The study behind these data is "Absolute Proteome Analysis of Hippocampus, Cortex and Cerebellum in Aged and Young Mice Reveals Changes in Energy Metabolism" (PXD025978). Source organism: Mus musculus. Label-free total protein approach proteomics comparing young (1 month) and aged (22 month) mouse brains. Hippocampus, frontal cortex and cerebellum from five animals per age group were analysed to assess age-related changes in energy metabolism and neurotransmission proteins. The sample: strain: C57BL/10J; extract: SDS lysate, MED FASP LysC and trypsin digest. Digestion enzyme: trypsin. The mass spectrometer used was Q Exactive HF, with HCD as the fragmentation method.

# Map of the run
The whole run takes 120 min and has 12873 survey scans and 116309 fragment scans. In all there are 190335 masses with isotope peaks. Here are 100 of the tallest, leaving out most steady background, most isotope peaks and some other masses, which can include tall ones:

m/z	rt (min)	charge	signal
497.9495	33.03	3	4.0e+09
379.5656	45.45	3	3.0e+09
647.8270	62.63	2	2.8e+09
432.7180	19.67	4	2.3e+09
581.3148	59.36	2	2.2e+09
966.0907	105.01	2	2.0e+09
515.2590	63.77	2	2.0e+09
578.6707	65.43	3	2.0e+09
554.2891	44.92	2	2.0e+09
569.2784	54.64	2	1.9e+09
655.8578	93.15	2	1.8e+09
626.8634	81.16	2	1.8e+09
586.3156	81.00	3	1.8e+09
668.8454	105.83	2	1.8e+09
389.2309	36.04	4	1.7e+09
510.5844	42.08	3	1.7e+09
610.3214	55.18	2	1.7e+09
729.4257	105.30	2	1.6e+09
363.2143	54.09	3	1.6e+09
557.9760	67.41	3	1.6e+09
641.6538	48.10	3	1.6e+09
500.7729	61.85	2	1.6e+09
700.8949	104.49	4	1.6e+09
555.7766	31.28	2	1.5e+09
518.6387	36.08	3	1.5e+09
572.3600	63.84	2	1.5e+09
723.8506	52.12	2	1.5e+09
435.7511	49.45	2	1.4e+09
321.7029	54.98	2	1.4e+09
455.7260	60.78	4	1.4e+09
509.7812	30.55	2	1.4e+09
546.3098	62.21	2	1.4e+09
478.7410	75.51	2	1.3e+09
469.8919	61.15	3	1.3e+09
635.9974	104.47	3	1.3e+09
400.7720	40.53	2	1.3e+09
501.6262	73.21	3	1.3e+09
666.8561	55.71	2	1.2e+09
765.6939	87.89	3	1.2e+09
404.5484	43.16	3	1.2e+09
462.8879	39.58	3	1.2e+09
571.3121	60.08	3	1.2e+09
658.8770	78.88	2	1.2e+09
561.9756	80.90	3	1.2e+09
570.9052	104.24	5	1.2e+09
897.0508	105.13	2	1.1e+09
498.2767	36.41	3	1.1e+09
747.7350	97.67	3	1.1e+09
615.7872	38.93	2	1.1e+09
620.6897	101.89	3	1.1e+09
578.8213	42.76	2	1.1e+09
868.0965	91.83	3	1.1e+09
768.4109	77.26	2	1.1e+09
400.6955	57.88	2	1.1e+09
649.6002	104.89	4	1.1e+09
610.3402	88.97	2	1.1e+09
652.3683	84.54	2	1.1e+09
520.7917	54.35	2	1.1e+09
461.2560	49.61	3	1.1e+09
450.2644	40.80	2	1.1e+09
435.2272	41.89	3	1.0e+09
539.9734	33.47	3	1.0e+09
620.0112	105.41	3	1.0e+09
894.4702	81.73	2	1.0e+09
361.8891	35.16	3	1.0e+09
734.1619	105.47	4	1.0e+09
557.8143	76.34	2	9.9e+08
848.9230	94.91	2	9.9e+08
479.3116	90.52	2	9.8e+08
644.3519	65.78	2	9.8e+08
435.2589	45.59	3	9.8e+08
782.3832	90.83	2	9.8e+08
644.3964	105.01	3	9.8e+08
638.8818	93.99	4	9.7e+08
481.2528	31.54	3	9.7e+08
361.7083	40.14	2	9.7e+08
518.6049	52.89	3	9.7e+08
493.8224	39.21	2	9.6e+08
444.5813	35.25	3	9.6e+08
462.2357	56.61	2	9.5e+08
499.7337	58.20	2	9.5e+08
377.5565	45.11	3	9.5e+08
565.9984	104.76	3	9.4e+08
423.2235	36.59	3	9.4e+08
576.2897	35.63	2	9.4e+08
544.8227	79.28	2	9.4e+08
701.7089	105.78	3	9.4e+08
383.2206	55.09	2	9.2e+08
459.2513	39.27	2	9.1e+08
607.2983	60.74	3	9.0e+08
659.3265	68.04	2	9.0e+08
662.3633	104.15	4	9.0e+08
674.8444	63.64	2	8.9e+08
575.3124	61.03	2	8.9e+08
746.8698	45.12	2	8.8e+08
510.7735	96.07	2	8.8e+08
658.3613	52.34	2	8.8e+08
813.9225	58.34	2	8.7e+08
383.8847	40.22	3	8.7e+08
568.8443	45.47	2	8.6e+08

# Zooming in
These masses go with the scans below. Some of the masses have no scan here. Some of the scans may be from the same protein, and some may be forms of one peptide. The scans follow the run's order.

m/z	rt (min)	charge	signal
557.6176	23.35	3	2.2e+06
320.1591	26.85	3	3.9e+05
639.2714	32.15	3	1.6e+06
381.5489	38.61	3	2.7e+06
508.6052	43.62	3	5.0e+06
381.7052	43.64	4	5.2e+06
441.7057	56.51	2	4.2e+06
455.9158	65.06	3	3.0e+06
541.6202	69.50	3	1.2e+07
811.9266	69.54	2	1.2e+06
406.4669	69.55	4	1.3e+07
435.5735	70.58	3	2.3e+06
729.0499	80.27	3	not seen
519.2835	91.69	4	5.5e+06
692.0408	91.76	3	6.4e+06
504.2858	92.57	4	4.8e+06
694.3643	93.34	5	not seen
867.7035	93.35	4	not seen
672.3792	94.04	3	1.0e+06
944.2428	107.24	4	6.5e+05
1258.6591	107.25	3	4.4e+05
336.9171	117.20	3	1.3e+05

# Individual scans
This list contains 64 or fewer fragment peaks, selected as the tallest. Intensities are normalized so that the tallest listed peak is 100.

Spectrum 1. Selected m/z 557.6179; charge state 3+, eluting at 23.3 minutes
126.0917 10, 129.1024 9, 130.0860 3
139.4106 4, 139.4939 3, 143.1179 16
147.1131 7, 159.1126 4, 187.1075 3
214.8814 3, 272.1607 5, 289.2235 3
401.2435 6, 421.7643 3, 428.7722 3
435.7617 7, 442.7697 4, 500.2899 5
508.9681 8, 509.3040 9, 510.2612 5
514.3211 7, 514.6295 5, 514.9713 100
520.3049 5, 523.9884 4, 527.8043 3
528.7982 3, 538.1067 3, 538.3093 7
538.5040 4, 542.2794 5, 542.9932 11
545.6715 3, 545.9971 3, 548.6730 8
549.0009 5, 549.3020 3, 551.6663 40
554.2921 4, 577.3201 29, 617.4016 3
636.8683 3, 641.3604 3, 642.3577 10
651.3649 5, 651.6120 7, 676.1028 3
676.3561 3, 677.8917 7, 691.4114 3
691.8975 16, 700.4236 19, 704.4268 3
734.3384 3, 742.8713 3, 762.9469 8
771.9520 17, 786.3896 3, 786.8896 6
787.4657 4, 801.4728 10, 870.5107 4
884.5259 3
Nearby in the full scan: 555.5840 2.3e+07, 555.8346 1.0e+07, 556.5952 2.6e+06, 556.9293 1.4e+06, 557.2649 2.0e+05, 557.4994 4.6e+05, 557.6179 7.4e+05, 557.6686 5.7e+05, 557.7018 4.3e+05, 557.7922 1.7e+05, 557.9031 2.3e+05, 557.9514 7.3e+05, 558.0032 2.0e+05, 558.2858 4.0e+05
Fragment ions: 129.1024 y1-H2O; 130.0860 y1-NH3; 147.1131 y1; 159.1126 a2; 187.1075 b2; 500.2899 y9++; 528.7982 y10++; 577.3201 y11++; 742.8713 y14++; 786.3896 y15++; 801.4728 y7
Best candidate: VSSEDPGPTPQTRATK 90%

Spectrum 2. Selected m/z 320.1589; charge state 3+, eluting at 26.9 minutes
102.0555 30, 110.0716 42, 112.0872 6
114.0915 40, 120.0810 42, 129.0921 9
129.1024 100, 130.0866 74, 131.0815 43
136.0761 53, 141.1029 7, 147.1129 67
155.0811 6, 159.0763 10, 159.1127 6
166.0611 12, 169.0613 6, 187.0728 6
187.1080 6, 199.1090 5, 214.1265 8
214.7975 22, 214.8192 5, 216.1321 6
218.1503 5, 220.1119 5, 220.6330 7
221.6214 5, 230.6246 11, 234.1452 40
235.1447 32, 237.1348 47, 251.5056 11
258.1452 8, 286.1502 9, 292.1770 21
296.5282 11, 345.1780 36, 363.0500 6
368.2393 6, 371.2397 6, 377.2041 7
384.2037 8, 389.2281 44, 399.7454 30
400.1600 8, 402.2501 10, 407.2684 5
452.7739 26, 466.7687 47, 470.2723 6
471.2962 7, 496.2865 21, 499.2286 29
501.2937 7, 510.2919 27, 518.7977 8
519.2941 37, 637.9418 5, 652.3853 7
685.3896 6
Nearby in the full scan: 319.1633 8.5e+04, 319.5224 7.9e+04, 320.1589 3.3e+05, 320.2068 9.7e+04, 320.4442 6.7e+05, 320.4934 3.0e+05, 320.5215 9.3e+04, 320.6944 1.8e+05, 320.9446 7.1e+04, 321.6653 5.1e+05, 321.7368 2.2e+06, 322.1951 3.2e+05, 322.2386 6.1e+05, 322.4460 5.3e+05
Fragment ions: 102.0555 imm(E); 110.0716 imm(H); 120.0810 imm(F); 129.1024 y1-H2O; 130.0866 y1-NH3; 147.1129 y1; 216.1321 y2-H2O; 221.6214 y4-H2O++; 230.6246 y4++; 234.1452 y2; 237.1348 b2; 345.1780 y3-H2O; 384.2037 b3; 400.1600 internal-HFD; 499.2286 b4
Best candidate: VHFDPESK 75%

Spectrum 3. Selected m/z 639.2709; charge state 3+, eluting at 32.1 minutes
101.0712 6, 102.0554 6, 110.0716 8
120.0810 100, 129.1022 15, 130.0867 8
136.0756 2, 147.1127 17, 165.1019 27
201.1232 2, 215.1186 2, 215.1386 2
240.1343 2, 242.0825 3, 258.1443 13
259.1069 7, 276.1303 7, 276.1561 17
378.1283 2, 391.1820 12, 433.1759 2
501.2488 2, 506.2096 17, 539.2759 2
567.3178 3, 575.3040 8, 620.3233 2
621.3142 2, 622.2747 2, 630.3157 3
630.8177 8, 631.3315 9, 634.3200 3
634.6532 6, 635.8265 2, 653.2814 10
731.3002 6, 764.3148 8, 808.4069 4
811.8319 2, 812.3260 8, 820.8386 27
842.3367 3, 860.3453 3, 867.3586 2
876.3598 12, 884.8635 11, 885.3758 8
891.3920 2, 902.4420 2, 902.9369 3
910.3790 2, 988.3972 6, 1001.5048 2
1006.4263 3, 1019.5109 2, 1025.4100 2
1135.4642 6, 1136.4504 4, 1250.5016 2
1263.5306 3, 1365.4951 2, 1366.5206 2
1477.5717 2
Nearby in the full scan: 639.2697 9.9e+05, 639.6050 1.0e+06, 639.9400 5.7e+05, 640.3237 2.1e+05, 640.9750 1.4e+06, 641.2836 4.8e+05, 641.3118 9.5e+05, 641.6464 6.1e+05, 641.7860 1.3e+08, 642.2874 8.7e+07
Fragment ions: 101.0712 imm(Q); 102.0554 imm(E); 120.0810 imm(F); 129.1022 y1-H2O; 130.0867 y1-NH3; 147.1127 y1; 258.1443 y2-H2O; 259.1069 b2-NH3; 276.1303 b2; 276.1561 y2; 378.1283 internal-FN[+0.9840]D; 391.1820 y3; 506.2096 y4; 653.2814 y5; 764.3148 y6-NH3; 811.8319 b13-H2O++; 812.3260 b13-NH3++; 820.8386 b13++; 876.3598 b14-H2O++; 884.8635 y14++; 891.3920 b7; 910.3790 y7; 988.3972 b8-H2O; 1006.4263 b8; 1025.4100 y8; 1135.4642 b9; 1136.4504 y9-H2O; 1263.5306 b10
Best candidate: FQNDRTEDEQFN[+0.9840]DEK 99%

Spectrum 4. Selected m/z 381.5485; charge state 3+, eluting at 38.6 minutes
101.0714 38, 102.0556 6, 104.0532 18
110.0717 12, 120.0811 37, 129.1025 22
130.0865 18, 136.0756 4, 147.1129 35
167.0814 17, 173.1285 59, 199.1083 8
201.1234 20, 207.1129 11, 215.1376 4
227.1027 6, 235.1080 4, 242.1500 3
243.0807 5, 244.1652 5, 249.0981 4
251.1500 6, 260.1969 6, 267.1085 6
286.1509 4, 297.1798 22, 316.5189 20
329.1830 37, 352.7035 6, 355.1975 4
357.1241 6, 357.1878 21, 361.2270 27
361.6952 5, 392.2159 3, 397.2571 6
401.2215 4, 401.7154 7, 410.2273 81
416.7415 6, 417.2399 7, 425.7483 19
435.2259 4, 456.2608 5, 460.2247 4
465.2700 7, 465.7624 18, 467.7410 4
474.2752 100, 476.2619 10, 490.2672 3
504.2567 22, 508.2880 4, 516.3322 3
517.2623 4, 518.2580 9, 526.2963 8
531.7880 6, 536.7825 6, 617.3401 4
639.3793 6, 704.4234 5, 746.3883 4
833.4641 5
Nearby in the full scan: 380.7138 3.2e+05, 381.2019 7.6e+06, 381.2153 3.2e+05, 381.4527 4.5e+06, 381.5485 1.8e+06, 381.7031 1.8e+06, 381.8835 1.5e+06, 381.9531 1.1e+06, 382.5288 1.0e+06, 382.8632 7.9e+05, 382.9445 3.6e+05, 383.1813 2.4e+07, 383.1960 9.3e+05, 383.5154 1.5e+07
Fragment ions: 102.0556 imm(E); 110.0717 imm(H); 120.0811 imm(F); 129.1025 y1-H2O; 130.0865 y1-NH3; 147.1129 y1; 260.1969 y2; 286.1509 b2; 357.1878 b3; 397.2571 y3; 476.2619 a4; 504.2567 b4; 508.2880 y4-H2O; 526.2963 y4; 617.3401 b5; 639.3793 y5; 746.3883 b6
Best candidate: REAFLEHLK 99%

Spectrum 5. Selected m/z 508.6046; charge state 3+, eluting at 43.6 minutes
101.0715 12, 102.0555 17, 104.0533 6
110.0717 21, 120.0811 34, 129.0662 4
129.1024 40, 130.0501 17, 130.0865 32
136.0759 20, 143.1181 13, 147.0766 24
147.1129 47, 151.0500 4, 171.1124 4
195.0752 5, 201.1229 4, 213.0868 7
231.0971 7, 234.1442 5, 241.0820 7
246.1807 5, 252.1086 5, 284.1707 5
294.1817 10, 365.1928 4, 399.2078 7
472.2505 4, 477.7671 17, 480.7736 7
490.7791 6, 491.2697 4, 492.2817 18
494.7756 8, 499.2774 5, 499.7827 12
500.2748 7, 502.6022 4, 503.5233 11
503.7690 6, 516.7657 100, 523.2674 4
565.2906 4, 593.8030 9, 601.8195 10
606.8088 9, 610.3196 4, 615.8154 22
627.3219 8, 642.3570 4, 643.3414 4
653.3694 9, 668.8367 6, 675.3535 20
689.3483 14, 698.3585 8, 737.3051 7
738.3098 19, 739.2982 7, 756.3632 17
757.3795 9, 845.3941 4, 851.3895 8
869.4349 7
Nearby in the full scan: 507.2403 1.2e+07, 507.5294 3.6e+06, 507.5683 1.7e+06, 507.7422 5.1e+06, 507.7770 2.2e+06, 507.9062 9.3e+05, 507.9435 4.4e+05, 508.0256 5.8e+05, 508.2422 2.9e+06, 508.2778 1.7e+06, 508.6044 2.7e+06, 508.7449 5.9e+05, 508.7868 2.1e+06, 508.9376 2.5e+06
Fragment ions: 102.0555 imm(E); 120.0811 imm(F); 129.1024 y1-H2O; 130.0865 y1-NH3; 143.1181 a2; 147.1129 y1; 171.1124 b2; 213.0868 internal-DP; 294.1817 y2; 492.2817 y4; 502.6022 prec-H2O+++; 516.7657 b9++; 565.2906 b10++; 606.8088 b11-H2O++; 615.8154 b11++; 668.8367 y11-NH3++; 689.3483 b12++
Best candidate: GIGRFTREDPTFK 85%

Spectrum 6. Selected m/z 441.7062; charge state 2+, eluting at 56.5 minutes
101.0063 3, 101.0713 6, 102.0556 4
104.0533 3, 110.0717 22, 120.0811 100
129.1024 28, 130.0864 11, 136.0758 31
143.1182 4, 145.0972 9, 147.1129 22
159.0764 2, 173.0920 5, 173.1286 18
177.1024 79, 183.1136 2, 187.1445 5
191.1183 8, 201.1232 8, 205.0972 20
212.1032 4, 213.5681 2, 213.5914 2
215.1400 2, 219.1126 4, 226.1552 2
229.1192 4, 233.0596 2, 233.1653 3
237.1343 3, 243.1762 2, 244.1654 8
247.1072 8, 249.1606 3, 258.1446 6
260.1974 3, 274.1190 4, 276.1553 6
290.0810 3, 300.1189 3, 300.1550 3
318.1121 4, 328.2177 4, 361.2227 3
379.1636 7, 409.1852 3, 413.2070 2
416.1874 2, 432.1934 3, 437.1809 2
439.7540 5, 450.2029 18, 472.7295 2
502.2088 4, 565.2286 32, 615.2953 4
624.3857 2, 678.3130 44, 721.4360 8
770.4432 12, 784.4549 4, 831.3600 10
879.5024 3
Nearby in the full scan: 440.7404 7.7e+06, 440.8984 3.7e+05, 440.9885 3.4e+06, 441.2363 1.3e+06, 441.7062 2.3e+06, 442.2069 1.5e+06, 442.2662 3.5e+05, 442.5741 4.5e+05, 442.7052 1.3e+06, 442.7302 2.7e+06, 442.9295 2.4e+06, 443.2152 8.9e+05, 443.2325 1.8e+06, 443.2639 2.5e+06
Fragment ions: 102.0556 imm(E); 120.0811 imm(F); 129.1024 y1-H2O; 130.0864 y1-NH3; 147.1129 y1; 177.1024 a2; 201.1232 internal-LD-CO; 205.0972 b2; 229.1192 internal-LD; 233.0596 internal-CE; 258.1446 y2-H2O; 276.1553 y2; 290.0810 internal-DAC; 300.1550 internal-LDA; 379.1636 y3; 432.1934 y4-H2O; 450.2029 y4; 565.2286 y5; 678.3130 y6
Best candidate: GFLDACEK 99%

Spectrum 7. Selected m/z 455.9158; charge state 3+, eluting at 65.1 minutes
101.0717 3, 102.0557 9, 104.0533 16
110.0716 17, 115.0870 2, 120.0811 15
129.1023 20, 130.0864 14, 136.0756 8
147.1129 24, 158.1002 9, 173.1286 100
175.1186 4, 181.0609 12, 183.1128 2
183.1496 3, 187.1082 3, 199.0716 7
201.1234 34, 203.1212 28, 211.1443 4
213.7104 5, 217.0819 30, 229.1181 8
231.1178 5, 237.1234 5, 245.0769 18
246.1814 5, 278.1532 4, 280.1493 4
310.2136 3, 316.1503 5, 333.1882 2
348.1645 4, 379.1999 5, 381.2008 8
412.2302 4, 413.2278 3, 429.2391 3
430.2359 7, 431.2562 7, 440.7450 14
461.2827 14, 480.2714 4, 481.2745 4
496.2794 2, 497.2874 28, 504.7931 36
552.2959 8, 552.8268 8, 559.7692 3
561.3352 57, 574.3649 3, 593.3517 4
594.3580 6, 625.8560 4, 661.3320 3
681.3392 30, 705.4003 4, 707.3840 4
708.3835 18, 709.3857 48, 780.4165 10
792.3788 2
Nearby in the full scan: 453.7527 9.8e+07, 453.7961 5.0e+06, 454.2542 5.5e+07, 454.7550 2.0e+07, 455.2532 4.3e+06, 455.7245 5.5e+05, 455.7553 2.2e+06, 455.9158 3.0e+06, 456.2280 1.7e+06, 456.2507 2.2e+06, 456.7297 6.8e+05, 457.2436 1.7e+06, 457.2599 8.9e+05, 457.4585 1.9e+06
Fragment ions: 102.0557 imm(E); 104.0533 imm(M); 120.0811 imm(F); 129.1023 y1-H2O; 130.0864 y1-NH3; 147.1129 y1; 217.0819 a2; 245.0769 b2; 431.2562 y7++; 461.2827 y4; 496.2794 y8-NH3++; 504.7931 y8++; 552.8268 y9-NH3++; 561.3352 y9++; 574.3649 y5; 625.8560 y10++; 661.3320 b5; 792.3788 b6
Best candidate: DELFRMLSARK 99%

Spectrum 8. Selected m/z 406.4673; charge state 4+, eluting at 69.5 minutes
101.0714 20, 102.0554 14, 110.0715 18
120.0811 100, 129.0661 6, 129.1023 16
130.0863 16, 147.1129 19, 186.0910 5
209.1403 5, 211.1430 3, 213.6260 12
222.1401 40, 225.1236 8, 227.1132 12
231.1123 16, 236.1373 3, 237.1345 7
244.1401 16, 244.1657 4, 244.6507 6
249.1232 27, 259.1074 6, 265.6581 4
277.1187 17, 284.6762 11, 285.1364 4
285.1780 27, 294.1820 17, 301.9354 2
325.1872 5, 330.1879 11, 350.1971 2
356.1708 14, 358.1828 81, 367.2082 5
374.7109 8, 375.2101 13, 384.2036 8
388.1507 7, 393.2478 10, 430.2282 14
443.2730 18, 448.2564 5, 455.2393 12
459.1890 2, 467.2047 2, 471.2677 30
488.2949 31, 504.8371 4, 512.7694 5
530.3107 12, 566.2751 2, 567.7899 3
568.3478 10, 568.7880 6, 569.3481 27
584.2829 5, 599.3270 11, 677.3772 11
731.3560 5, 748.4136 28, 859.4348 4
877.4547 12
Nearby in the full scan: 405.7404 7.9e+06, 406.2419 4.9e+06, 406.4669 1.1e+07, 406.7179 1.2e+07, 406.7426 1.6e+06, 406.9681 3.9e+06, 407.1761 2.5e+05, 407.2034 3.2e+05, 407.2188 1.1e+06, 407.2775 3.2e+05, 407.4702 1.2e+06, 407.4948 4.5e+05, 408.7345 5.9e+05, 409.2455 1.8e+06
Fragment ions: 101.0714 imm(Q); 102.0554 imm(E); 110.0715 imm(H); 120.0811 imm(F); 129.1023 y1-H2O; 130.0863 y1-NH3; 147.1129 y1; 209.1403 internal-HV-CO; 227.1132 b2-NH3; 236.1373 b4++; 237.1345 internal-HV; 244.1401 b2; 249.1232 internal-FE-CO; 259.1074 internal-FE-H2O; 265.6581 y4++; 277.1187 internal-FE; 285.1364 internal-FH; 294.1820 y2; 330.1879 a3; 356.1708 internal-AFH; 358.1828 b3; 374.7109 y6++; 384.2036 internal-FHV; 393.2478 y3; 430.2282 y7-H2O++; 443.2730 a4; 455.2393 internal-AFHV; 471.2677 b4; 512.7694 y8++; 530.3107 y4; 567.7899 y9-H2O++; 599.3270 b5; 677.3772 y5; 748.4136 y6; 877.4547 y7
Best candidate: SRNIQFEAFHVFK 99%

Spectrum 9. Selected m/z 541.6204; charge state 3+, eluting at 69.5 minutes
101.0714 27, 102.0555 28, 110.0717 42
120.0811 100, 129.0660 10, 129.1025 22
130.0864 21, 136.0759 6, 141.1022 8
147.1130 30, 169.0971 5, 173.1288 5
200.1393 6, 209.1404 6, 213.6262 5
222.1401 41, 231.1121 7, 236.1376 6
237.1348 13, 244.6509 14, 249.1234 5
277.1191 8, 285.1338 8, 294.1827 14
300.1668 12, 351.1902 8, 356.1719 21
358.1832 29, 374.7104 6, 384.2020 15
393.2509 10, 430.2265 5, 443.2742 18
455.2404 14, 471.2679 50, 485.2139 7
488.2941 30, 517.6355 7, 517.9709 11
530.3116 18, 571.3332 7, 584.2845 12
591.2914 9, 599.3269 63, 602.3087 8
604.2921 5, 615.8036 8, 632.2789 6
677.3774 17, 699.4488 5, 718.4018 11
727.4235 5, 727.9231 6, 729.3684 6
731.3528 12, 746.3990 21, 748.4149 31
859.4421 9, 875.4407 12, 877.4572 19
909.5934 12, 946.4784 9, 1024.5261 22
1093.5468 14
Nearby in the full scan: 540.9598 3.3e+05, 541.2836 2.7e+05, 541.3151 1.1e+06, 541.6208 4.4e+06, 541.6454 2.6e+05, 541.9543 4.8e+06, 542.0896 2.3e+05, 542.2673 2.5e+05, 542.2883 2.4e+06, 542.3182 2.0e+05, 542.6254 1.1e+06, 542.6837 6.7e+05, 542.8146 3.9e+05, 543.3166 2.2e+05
The same neutral mass as scan 8, in a different charge state and at about the same time. Recurring here: scan 8's y1, y2, y3, y4, y5, y6, y6++ and y7.
Fragment ions: 101.0714 imm(Q); 102.0555 imm(E); 110.0717 imm(H); 120.0811 imm(F); 129.1025 y1-H2O; 130.0864 y1-NH3; 147.1130 y1; 209.1404 internal-HV-CO; 236.1376 b4++; 237.1348 internal-HV; 249.1234 internal-FE-CO; 277.1191 internal-FE; 285.1338 internal-FH; 294.1827 y2; 300.1668 b5++; 356.1719 internal-AFH; 358.1832 b3; 374.7104 y6++; 384.2020 internal-FHV; 393.2509 y3; 430.2265 y7-H2O++; 443.2742 a4; 455.2404 internal-AFHV; 471.2679 b4; 485.2139 internal-EAFH; 530.3116 y4; 571.3332 a5; 599.3269 b5; 615.8036 b10++; 677.3774 y5; 718.4018 a6; 729.3684 b6-NH3; 746.3990 b6; 748.4149 y6; 859.4421 y7-H2O; 875.4407 b7; 877.4572 y7; 946.4784 b8; 1024.5261 y8; 1093.5468 b9
Best candidate: SRNIQFEAFHVFK 99%

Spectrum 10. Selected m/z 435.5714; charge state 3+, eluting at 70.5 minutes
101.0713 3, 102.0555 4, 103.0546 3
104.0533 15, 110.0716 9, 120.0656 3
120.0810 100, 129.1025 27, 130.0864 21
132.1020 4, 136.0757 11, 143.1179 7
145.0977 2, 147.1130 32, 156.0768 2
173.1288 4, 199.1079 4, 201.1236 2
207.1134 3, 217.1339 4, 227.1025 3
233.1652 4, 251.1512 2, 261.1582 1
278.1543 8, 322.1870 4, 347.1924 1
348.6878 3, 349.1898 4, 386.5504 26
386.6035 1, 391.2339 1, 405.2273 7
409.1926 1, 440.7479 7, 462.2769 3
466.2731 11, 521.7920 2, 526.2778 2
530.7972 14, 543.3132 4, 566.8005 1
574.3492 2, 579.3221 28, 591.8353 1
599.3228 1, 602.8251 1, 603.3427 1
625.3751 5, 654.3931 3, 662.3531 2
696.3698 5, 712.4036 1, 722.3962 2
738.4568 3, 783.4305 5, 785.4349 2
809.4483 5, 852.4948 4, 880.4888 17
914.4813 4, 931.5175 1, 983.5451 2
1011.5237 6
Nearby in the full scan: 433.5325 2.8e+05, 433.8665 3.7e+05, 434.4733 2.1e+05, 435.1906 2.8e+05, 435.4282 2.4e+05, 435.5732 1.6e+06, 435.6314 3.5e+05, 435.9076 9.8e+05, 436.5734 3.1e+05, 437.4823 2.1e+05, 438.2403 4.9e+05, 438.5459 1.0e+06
Fragment ions: 102.0555 imm(E); 104.0533 imm(M); 120.0810 imm(F); 129.1025 y1-H2O; 130.0864 y1-NH3; 147.1130 y1; 199.1079 internal-PE-CO; 217.1339 a2; 227.1025 internal-PE; 278.1543 y2; 349.1898 y3; 386.5504 y10+++; 462.2769 y4; 466.2731 y8++; 521.7920 y9-H2O++; 530.7972 y9++; 579.3221 y10++; 696.3698 internal-PEARLE
Best candidate: FPEARLELAMK 90%

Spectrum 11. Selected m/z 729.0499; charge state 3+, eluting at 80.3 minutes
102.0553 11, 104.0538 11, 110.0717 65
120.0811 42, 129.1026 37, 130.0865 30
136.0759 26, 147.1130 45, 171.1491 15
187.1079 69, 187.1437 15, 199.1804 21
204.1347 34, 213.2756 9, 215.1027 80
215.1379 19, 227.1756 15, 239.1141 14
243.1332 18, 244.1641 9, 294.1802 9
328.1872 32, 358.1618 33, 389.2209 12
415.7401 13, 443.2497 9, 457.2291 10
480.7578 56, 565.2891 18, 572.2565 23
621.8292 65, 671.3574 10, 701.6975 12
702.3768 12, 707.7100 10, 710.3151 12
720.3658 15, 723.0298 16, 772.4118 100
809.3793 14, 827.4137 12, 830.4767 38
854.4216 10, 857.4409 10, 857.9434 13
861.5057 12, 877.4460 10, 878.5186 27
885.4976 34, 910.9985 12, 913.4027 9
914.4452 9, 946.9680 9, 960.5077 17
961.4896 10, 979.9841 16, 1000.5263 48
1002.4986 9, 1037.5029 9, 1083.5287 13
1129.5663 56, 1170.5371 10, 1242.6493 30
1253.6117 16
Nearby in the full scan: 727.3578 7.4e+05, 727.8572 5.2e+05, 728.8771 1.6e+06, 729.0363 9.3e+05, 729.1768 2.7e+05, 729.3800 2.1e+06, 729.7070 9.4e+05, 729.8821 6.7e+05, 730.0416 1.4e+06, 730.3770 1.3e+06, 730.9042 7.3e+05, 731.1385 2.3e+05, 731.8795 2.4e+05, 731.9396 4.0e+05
Fragment ions: 104.0538 imm(M); 110.0717 imm(H); 120.0811 imm(F); 129.1026 y1-H2O; 130.0865 y1-NH3; 147.1130 y1; 199.1804 a2; 227.1756 b2; 294.1802 y2; 389.2209 internal-GLAF; 854.4216 b15++; 857.4409 y15++; 857.9434 y15++ M+1; 878.5186 y8; 979.9841 y17++; 1083.5287 b9
Best candidate: ILMNPQRDDSHPFVGLAFK 99%

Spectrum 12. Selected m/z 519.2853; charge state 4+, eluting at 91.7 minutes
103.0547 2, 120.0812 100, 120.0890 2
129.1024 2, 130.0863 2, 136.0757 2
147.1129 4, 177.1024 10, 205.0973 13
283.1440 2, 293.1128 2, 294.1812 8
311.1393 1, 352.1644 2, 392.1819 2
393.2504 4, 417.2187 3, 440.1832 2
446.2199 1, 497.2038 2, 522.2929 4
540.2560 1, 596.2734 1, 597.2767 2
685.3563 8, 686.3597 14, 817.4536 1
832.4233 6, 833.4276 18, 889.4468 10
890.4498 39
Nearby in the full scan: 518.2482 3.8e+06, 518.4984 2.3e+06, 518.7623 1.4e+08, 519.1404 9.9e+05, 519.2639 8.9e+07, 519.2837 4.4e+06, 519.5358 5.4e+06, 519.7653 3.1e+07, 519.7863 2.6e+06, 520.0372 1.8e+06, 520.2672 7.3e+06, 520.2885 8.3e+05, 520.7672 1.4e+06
Fragment ions: 120.0812 imm(F); 129.1024 y1-H2O; 130.0863 y1-NH3; 147.1129 y1; 446.2199 y7++; 686.3597 b6-H2O; 817.4536 b7
Best candidate: VAFRETIVAPVPFDFTHK 60%
Likely co-fragmented peptide: FGFYEVFK (2+, m/z 518.76): 205.0973 b2; 294.1812 y2; 352.1644 b3; 393.2504 y3; 522.2929 y4; 685.3563 y5; 832.4233 y6; 889.4468 y7

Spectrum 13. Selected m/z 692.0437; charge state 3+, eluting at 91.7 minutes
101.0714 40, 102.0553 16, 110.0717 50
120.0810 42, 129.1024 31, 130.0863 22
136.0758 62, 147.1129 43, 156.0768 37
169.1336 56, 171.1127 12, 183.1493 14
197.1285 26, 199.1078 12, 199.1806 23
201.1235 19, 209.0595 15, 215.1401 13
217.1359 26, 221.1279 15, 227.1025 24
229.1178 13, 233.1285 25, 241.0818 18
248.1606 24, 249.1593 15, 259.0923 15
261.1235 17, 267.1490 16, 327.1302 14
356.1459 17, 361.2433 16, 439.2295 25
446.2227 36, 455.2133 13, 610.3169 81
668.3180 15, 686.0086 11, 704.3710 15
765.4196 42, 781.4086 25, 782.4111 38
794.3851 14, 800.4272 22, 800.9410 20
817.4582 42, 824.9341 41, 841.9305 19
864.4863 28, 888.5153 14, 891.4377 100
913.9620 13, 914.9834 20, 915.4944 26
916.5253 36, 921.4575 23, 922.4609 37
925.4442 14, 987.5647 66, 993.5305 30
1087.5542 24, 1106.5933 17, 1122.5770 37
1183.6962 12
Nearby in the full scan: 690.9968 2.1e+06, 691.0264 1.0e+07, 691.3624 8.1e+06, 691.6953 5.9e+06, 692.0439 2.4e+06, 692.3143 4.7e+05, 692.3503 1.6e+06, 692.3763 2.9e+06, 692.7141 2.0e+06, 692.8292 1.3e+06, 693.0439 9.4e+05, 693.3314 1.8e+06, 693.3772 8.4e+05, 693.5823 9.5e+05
Fragment ions: 102.0553 imm(E); 110.0717 imm(H); 120.0810 imm(F); 129.1024 y1-H2O; 130.0863 y1-NH3; 147.1129 y1; 171.1127 b2; 267.1490 y2-NH3; 446.2227 y7++; 704.3710 b6; 794.3851 y6; 800.4272 b7-NH3; 817.4582 b7; 891.4377 y7; 916.5253 b8; 987.5647 b9; 1087.5542 y9; 1183.6962 b11
Best candidate: VAFRETIVAPVPFDFTHK 90%

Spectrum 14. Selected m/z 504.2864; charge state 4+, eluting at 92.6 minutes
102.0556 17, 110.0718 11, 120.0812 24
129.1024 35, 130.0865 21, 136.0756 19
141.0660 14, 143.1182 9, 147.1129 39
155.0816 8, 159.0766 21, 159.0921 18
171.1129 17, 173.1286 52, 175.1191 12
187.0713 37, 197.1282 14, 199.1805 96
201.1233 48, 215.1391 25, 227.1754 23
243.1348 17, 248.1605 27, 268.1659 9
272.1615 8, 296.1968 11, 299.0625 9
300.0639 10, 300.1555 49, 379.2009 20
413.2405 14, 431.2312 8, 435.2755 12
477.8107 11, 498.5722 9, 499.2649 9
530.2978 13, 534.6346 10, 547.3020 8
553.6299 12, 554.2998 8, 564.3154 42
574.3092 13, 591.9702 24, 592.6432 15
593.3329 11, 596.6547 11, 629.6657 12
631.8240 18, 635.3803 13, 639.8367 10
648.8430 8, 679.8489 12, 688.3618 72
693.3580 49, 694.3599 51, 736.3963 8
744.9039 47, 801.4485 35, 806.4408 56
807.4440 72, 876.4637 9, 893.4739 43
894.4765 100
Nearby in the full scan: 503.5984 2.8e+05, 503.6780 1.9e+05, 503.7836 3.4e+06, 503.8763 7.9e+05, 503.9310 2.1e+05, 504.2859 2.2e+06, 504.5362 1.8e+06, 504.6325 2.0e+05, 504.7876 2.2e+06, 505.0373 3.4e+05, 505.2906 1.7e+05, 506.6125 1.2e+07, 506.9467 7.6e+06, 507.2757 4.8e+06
Fragment ions: 102.0556 imm(E); 110.0718 imm(H); 120.0812 imm(F); 129.1024 y1-H2O; 130.0865 y1-NH3; 147.1129 y1; 199.1805 a2; 227.1754 b2; 248.1605 y2; 300.1555 internal-LGE; 379.2009 y3; 413.2405 b4; 534.6346 y13+++; 574.3092 y9++; 593.3329 y5; 596.6547 y15+++; 631.8240 y10++; 679.8489 y11-NH3++; 688.3618 y11++; 736.3963 y12-NH3++; 744.9039 y12++; 801.4485 y13++; 894.4765 y15++
Best candidate: LLGELLLDRHNFTIMTK 75% / LLGELILDRHNFTIMTK 20%

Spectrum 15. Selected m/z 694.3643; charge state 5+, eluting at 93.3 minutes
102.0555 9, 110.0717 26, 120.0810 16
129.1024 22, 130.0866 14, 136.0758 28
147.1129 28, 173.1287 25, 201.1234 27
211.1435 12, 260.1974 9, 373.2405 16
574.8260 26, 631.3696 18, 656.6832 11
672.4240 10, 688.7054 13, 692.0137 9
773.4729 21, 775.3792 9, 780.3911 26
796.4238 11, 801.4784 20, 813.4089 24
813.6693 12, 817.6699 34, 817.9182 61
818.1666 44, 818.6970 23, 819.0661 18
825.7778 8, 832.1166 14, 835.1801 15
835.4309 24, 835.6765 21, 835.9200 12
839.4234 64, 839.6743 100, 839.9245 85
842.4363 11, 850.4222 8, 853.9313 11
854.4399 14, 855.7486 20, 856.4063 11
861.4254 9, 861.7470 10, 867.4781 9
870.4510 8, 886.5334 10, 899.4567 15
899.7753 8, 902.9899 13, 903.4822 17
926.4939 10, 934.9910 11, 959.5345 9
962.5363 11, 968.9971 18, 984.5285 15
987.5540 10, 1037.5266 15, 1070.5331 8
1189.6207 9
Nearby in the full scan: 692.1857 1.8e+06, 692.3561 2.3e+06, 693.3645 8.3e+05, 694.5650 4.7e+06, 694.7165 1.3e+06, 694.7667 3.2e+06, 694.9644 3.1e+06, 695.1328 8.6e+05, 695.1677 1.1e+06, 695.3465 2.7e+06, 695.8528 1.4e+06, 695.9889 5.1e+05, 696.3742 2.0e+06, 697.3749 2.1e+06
Fragment ions: 102.0555 imm(E); 110.0717 imm(H); 120.0810 imm(F); 129.1024 y1-H2O; 130.0866 y1-NH3; 147.1129 y1; 173.1287 a2; 201.1234 b2; 260.1974 y2; 574.8260 y11++; 631.3696 y12++; 692.0137 y19+++; 773.4729 b7; 780.3911 y22+++; 796.4238 y15++; 853.9313 y16++; 854.4399 y16++ M+1; 861.4254 y24+++; 903.4822 y17++; 968.9971 y18++; 1037.5266 y19++
Best candidate: LSGLRFVLQDGAHHMVDSNEISFIRAGEGALK 90%

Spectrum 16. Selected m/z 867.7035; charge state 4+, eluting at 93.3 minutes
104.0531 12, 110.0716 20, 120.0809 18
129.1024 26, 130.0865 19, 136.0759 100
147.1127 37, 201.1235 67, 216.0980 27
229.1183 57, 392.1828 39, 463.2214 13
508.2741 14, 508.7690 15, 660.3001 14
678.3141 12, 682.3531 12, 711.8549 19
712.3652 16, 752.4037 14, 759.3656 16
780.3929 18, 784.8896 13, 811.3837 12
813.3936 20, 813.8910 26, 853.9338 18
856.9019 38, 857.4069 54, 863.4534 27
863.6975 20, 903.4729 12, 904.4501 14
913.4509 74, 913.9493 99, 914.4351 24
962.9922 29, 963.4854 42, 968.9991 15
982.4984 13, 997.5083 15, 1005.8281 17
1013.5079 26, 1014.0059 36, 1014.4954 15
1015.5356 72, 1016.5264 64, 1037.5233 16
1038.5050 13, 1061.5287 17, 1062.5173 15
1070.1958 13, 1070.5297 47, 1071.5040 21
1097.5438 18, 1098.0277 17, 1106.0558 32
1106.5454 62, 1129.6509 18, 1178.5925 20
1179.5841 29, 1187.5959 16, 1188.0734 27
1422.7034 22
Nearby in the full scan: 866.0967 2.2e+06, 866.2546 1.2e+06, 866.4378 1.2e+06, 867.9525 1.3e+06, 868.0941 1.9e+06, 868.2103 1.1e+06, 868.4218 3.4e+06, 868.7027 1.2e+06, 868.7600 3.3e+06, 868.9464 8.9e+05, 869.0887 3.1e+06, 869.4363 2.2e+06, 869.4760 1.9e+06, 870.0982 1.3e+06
Same neutral mass as scan 15, in a different charge state and at about the same time. The peaks in common include scan 15's b2, y1, y16++, y17++, y18++, y19++ and y22+++.
Fragment ions: 104.0531 imm(M); 110.0716 imm(H); 120.0809 imm(F); 129.1024 y1-H2O; 130.0865 y1-NH3; 147.1127 y1; 201.1235 b2; 780.3929 y22+++; 853.9338 y16++; 863.4534 prec-NH3++++; 863.6975 prec-NH3++++ M+1; 903.4729 y17++; 968.9991 y18++; 982.4984 b18++; 1037.5233 y19++; 1070.1958 b30+++; 1070.5297 b30+++ M+1; 1097.5438 y20-NH3++; 1106.0558 y20++; 1129.6509 b10
Best candidate: LSGLRFVLQDGAHHMVDSNEISFIRAGEGALK 90%
Likely co-fragmented peptide: DLYANTVLSGGTTMYPGIADRMQK (3+, m/z 868.09): 229.1183 b2; 392.1828 b3; 463.2214 b4; 678.3141 b6; 1015.5356 y9; 1178.5925 y10

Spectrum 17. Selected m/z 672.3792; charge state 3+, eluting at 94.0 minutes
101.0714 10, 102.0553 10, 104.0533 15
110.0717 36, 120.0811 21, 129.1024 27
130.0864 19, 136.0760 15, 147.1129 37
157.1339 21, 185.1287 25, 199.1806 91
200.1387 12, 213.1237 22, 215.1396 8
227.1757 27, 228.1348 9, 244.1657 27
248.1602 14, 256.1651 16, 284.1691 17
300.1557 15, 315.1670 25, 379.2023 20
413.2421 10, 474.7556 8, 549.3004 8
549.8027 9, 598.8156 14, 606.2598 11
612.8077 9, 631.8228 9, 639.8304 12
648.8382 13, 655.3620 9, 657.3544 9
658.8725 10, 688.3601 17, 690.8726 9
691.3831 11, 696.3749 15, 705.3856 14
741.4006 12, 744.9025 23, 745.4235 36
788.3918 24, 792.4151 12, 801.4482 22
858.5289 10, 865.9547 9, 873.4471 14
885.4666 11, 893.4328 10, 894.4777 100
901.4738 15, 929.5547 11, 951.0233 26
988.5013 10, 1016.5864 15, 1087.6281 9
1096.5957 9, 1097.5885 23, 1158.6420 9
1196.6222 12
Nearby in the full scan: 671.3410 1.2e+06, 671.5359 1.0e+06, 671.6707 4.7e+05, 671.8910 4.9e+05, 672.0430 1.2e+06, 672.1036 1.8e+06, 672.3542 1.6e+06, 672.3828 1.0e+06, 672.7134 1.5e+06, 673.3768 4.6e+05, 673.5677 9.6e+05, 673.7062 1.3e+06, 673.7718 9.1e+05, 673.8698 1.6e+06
Fragment ions: 102.0553 imm(E); 104.0533 imm(M); 110.0717 imm(H); 120.0811 imm(F); 129.1024 y1-H2O; 130.0864 y1-NH3; 147.1129 y1; 199.1806 a2; 215.1396 internal-TI; 227.1757 b2; 248.1602 y2; 300.1557 internal-LGE; 379.2023 y3; 413.2421 b4; 631.8228 y10++; 688.3601 y11++; 744.9025 y12++; 801.4482 y13++; 865.9547 y14++; 885.4666 y15-H2O++; 894.4777 y15++; 951.0233 y16++
Best candidate: LLGELLLDRHNFTIMTK via the M+1 peak 90% / LLGELILDRHNFTIMTK via the M+1 peak 10%

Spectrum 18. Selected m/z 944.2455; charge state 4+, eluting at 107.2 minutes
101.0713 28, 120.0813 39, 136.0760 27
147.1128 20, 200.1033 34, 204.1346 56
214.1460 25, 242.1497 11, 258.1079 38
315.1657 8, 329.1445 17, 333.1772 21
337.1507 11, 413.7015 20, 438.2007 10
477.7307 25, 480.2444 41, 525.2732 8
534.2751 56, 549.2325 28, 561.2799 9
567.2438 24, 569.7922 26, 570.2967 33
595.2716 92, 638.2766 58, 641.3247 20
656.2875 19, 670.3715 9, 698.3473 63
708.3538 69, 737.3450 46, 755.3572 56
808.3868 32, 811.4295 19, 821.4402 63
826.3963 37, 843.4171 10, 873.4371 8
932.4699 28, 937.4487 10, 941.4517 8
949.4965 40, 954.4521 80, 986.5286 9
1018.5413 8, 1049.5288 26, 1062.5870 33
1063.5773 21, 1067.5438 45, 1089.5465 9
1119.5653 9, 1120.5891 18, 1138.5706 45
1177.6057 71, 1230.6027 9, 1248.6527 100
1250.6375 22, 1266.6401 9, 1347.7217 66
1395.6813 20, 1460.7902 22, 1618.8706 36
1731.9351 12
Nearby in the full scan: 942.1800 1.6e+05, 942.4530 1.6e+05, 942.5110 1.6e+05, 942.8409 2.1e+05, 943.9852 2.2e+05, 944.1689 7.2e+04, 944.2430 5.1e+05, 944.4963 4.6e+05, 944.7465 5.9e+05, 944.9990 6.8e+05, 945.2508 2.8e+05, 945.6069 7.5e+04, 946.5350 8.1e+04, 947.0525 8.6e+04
Fragment ions: 101.0713 imm(Q); 120.0813 imm(F); 136.0760 imm(Y); 147.1128 y1; 200.1033 internal-AQ; 204.1346 y2; 242.1497 internal-QL; 258.1079 internal-QE; 315.1657 y3-H2O; 329.1445 internal-AQE; 333.1772 y3; 337.1507 b3-H2O; 438.2007 b4-H2O; 480.2444 y4; 567.2438 b5-H2O; 595.2716 y5; 638.2766 b6-H2O; 656.2875 b6; 708.3538 y6; 737.3450 b7-H2O; 755.3572 b7; 808.3868 b8-H2O; 821.4402 y7; 826.3963 b8; 932.4699 y8-NH3; 949.4965 y8; 954.4521 b9; 986.5286 y19-NH3++; 1049.5288 b10-H2O; 1062.5870 y9; 1067.5438 b10; 1138.5706 b11; 1177.6057 y10; 1248.6527 y11; 1266.6401 b12; 1347.7217 y12; 1395.6813 b13; 1460.7902 y13; 1618.8706 y15; 1731.9351 y16
Best candidate: EPQTEAVAQLAQELYNSGLLGTLVADLQLIDFEGK 99%

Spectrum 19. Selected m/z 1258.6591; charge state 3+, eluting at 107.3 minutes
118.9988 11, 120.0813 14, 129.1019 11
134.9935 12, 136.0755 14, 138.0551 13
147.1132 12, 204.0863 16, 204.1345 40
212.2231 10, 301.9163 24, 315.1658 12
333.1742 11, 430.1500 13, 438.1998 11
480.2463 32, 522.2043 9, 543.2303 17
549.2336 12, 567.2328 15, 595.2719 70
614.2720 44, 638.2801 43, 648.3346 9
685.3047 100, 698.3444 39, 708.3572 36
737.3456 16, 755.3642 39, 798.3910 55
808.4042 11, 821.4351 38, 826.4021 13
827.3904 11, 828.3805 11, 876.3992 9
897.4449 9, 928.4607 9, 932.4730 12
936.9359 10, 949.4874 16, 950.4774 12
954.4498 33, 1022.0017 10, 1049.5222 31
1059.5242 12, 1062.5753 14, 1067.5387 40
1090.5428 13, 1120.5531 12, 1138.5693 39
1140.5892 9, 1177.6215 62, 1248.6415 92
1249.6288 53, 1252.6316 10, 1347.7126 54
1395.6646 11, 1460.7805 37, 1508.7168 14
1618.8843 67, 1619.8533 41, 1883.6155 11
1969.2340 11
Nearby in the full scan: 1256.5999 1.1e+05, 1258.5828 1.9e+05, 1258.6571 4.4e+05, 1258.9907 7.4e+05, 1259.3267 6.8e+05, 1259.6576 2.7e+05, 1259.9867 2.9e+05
The same neutral mass as scan 18, at another charge and at about the same time. Recurring here: scan 18's y7, y8, y9, y10, y11, y12, y13 and y15.
Fragment ions: 120.0813 imm(F); 129.1019 y1-H2O; 136.0755 imm(Y); 147.1132 y1; 204.1345 y2; 315.1658 y3-H2O; 333.1742 y3; 438.1998 b4-H2O; 480.2463 y4; 567.2328 b5-H2O; 595.2719 y5; 638.2801 b6-H2O; 708.3572 y6; 737.3456 b7-H2O; 755.3642 b7; 821.4351 y7; 826.4021 b8; 932.4730 y8-NH3; 949.4874 y8; 954.4498 b9; 1049.5222 b10-H2O; 1062.5753 y9; 1067.5387 b10; 1120.5531 b11-H2O; 1138.5693 b11; 1177.6215 y10; 1248.6415 y11; 1249.6288 b12-NH3; 1252.6316 prec-H2O+++; 1347.7126 y12; 1395.6646 b13; 1460.7805 y13; 1618.8843 y15
Best candidate: EPQTEAVAQLAQELYNSGLLGTLVADLQLIDFEGK 99%

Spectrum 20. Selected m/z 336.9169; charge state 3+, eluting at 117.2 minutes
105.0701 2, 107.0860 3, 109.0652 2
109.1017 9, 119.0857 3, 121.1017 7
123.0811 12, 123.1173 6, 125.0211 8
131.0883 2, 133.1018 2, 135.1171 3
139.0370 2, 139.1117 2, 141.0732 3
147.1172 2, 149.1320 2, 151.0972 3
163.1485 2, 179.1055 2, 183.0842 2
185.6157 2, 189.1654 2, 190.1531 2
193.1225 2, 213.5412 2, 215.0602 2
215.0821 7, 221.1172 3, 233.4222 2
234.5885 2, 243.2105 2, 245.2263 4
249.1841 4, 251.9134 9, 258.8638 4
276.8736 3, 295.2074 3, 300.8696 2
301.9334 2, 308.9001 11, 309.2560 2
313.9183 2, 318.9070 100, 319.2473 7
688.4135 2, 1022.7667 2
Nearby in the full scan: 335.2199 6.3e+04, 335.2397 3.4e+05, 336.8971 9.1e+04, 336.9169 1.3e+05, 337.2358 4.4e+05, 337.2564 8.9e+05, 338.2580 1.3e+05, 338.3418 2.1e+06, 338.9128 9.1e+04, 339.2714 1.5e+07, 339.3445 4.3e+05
Fragment ions: none made
Best candidate: none found

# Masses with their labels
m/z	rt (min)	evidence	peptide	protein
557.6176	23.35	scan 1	VSSEDPGPTPQTRATK	Skt
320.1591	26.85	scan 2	VHFDPESK (uncertain)	Gfm1, if the peptide is right
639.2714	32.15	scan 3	FQNDRTEDEQFN[+0.9840]DEK	Cab39
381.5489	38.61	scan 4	REAFLEHLK	Skt
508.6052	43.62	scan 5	GIGRFTREDPTFK	Gfm1
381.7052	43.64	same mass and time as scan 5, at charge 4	GIGRFTREDPTFK	Gfm1
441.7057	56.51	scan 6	GFLDACEK	Gfm1
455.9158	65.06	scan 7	DELFRMLSARK	Mrpl15
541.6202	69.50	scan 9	SRNIQFEAFHVFK	Cab39
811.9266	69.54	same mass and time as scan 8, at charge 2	SRNIQFEAFHVFK	Cab39
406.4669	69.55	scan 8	SRNIQFEAFHVFK	Cab39
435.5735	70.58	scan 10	FPEARLELAMK	Mrpl15
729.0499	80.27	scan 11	ILMNPQRDDSHPFVGLAFK	Gfm1
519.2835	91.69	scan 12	VAFRETIVAPVPFDFTHK (uncertain)	Gfm1, if the peptide is right
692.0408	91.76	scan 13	VAFRETIVAPVPFDFTHK	Gfm1
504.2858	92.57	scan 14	LLGELLLDRHNFTIMTK (I or L uncertain)	Cab39 (or a close relative)
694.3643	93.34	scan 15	LSGLRFVLQDGAHHMVDSNEISFIRAGEGALK	Gfm1
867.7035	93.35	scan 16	LSGLRFVLQDGAHHMVDSNEISFIRAGEGALK	Gfm1
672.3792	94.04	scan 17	LLGELLLDRHNFTIMTK via the M+1 peak	Cab39 (or a close relative)
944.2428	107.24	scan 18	EPQTEAVAQLAQELYNSGLLGTLVADLQLIDFEGK	Cab39
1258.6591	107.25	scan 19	EPQTEAVAQLAQELYNSGLLGTLVADLQLIDFEGK	Cab39
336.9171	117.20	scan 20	not assigned	-

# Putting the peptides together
- Scans 1 and 4: 2 peptides of Sickle tail protein (Skt, A2AQ25). These scans cover residues 90-98 and 1085-1100 of its 1946 residues.
- Scans 3, 8, 9, 14, 17, 18 and 19: 4 peptides of Calcium-binding protein 39 (Cab39, Q06138). These scans cover residues 61-95, 232-248, 267-279 and 309-323 of its 341 residues. 1 of the peptides could also come from a close relative.
- Scans 5, 6, 11, 13, 15 and 16: 5 peptides of Elongation factor G, mitochondrial (Gfm1, Q8K0D5). These scans cover residues 341-359, 469-481, 523-540, 589-596 and 604-635 of its 751 residues. Scans 2 and 12 may belong here too.
- Scans 7 and 10: 2 peptides of Large ribosomal subunit protein uL15m (Mrpl15, Q9CPR5). These scans cover residues 228-238 and 249-259 of its 295 residues.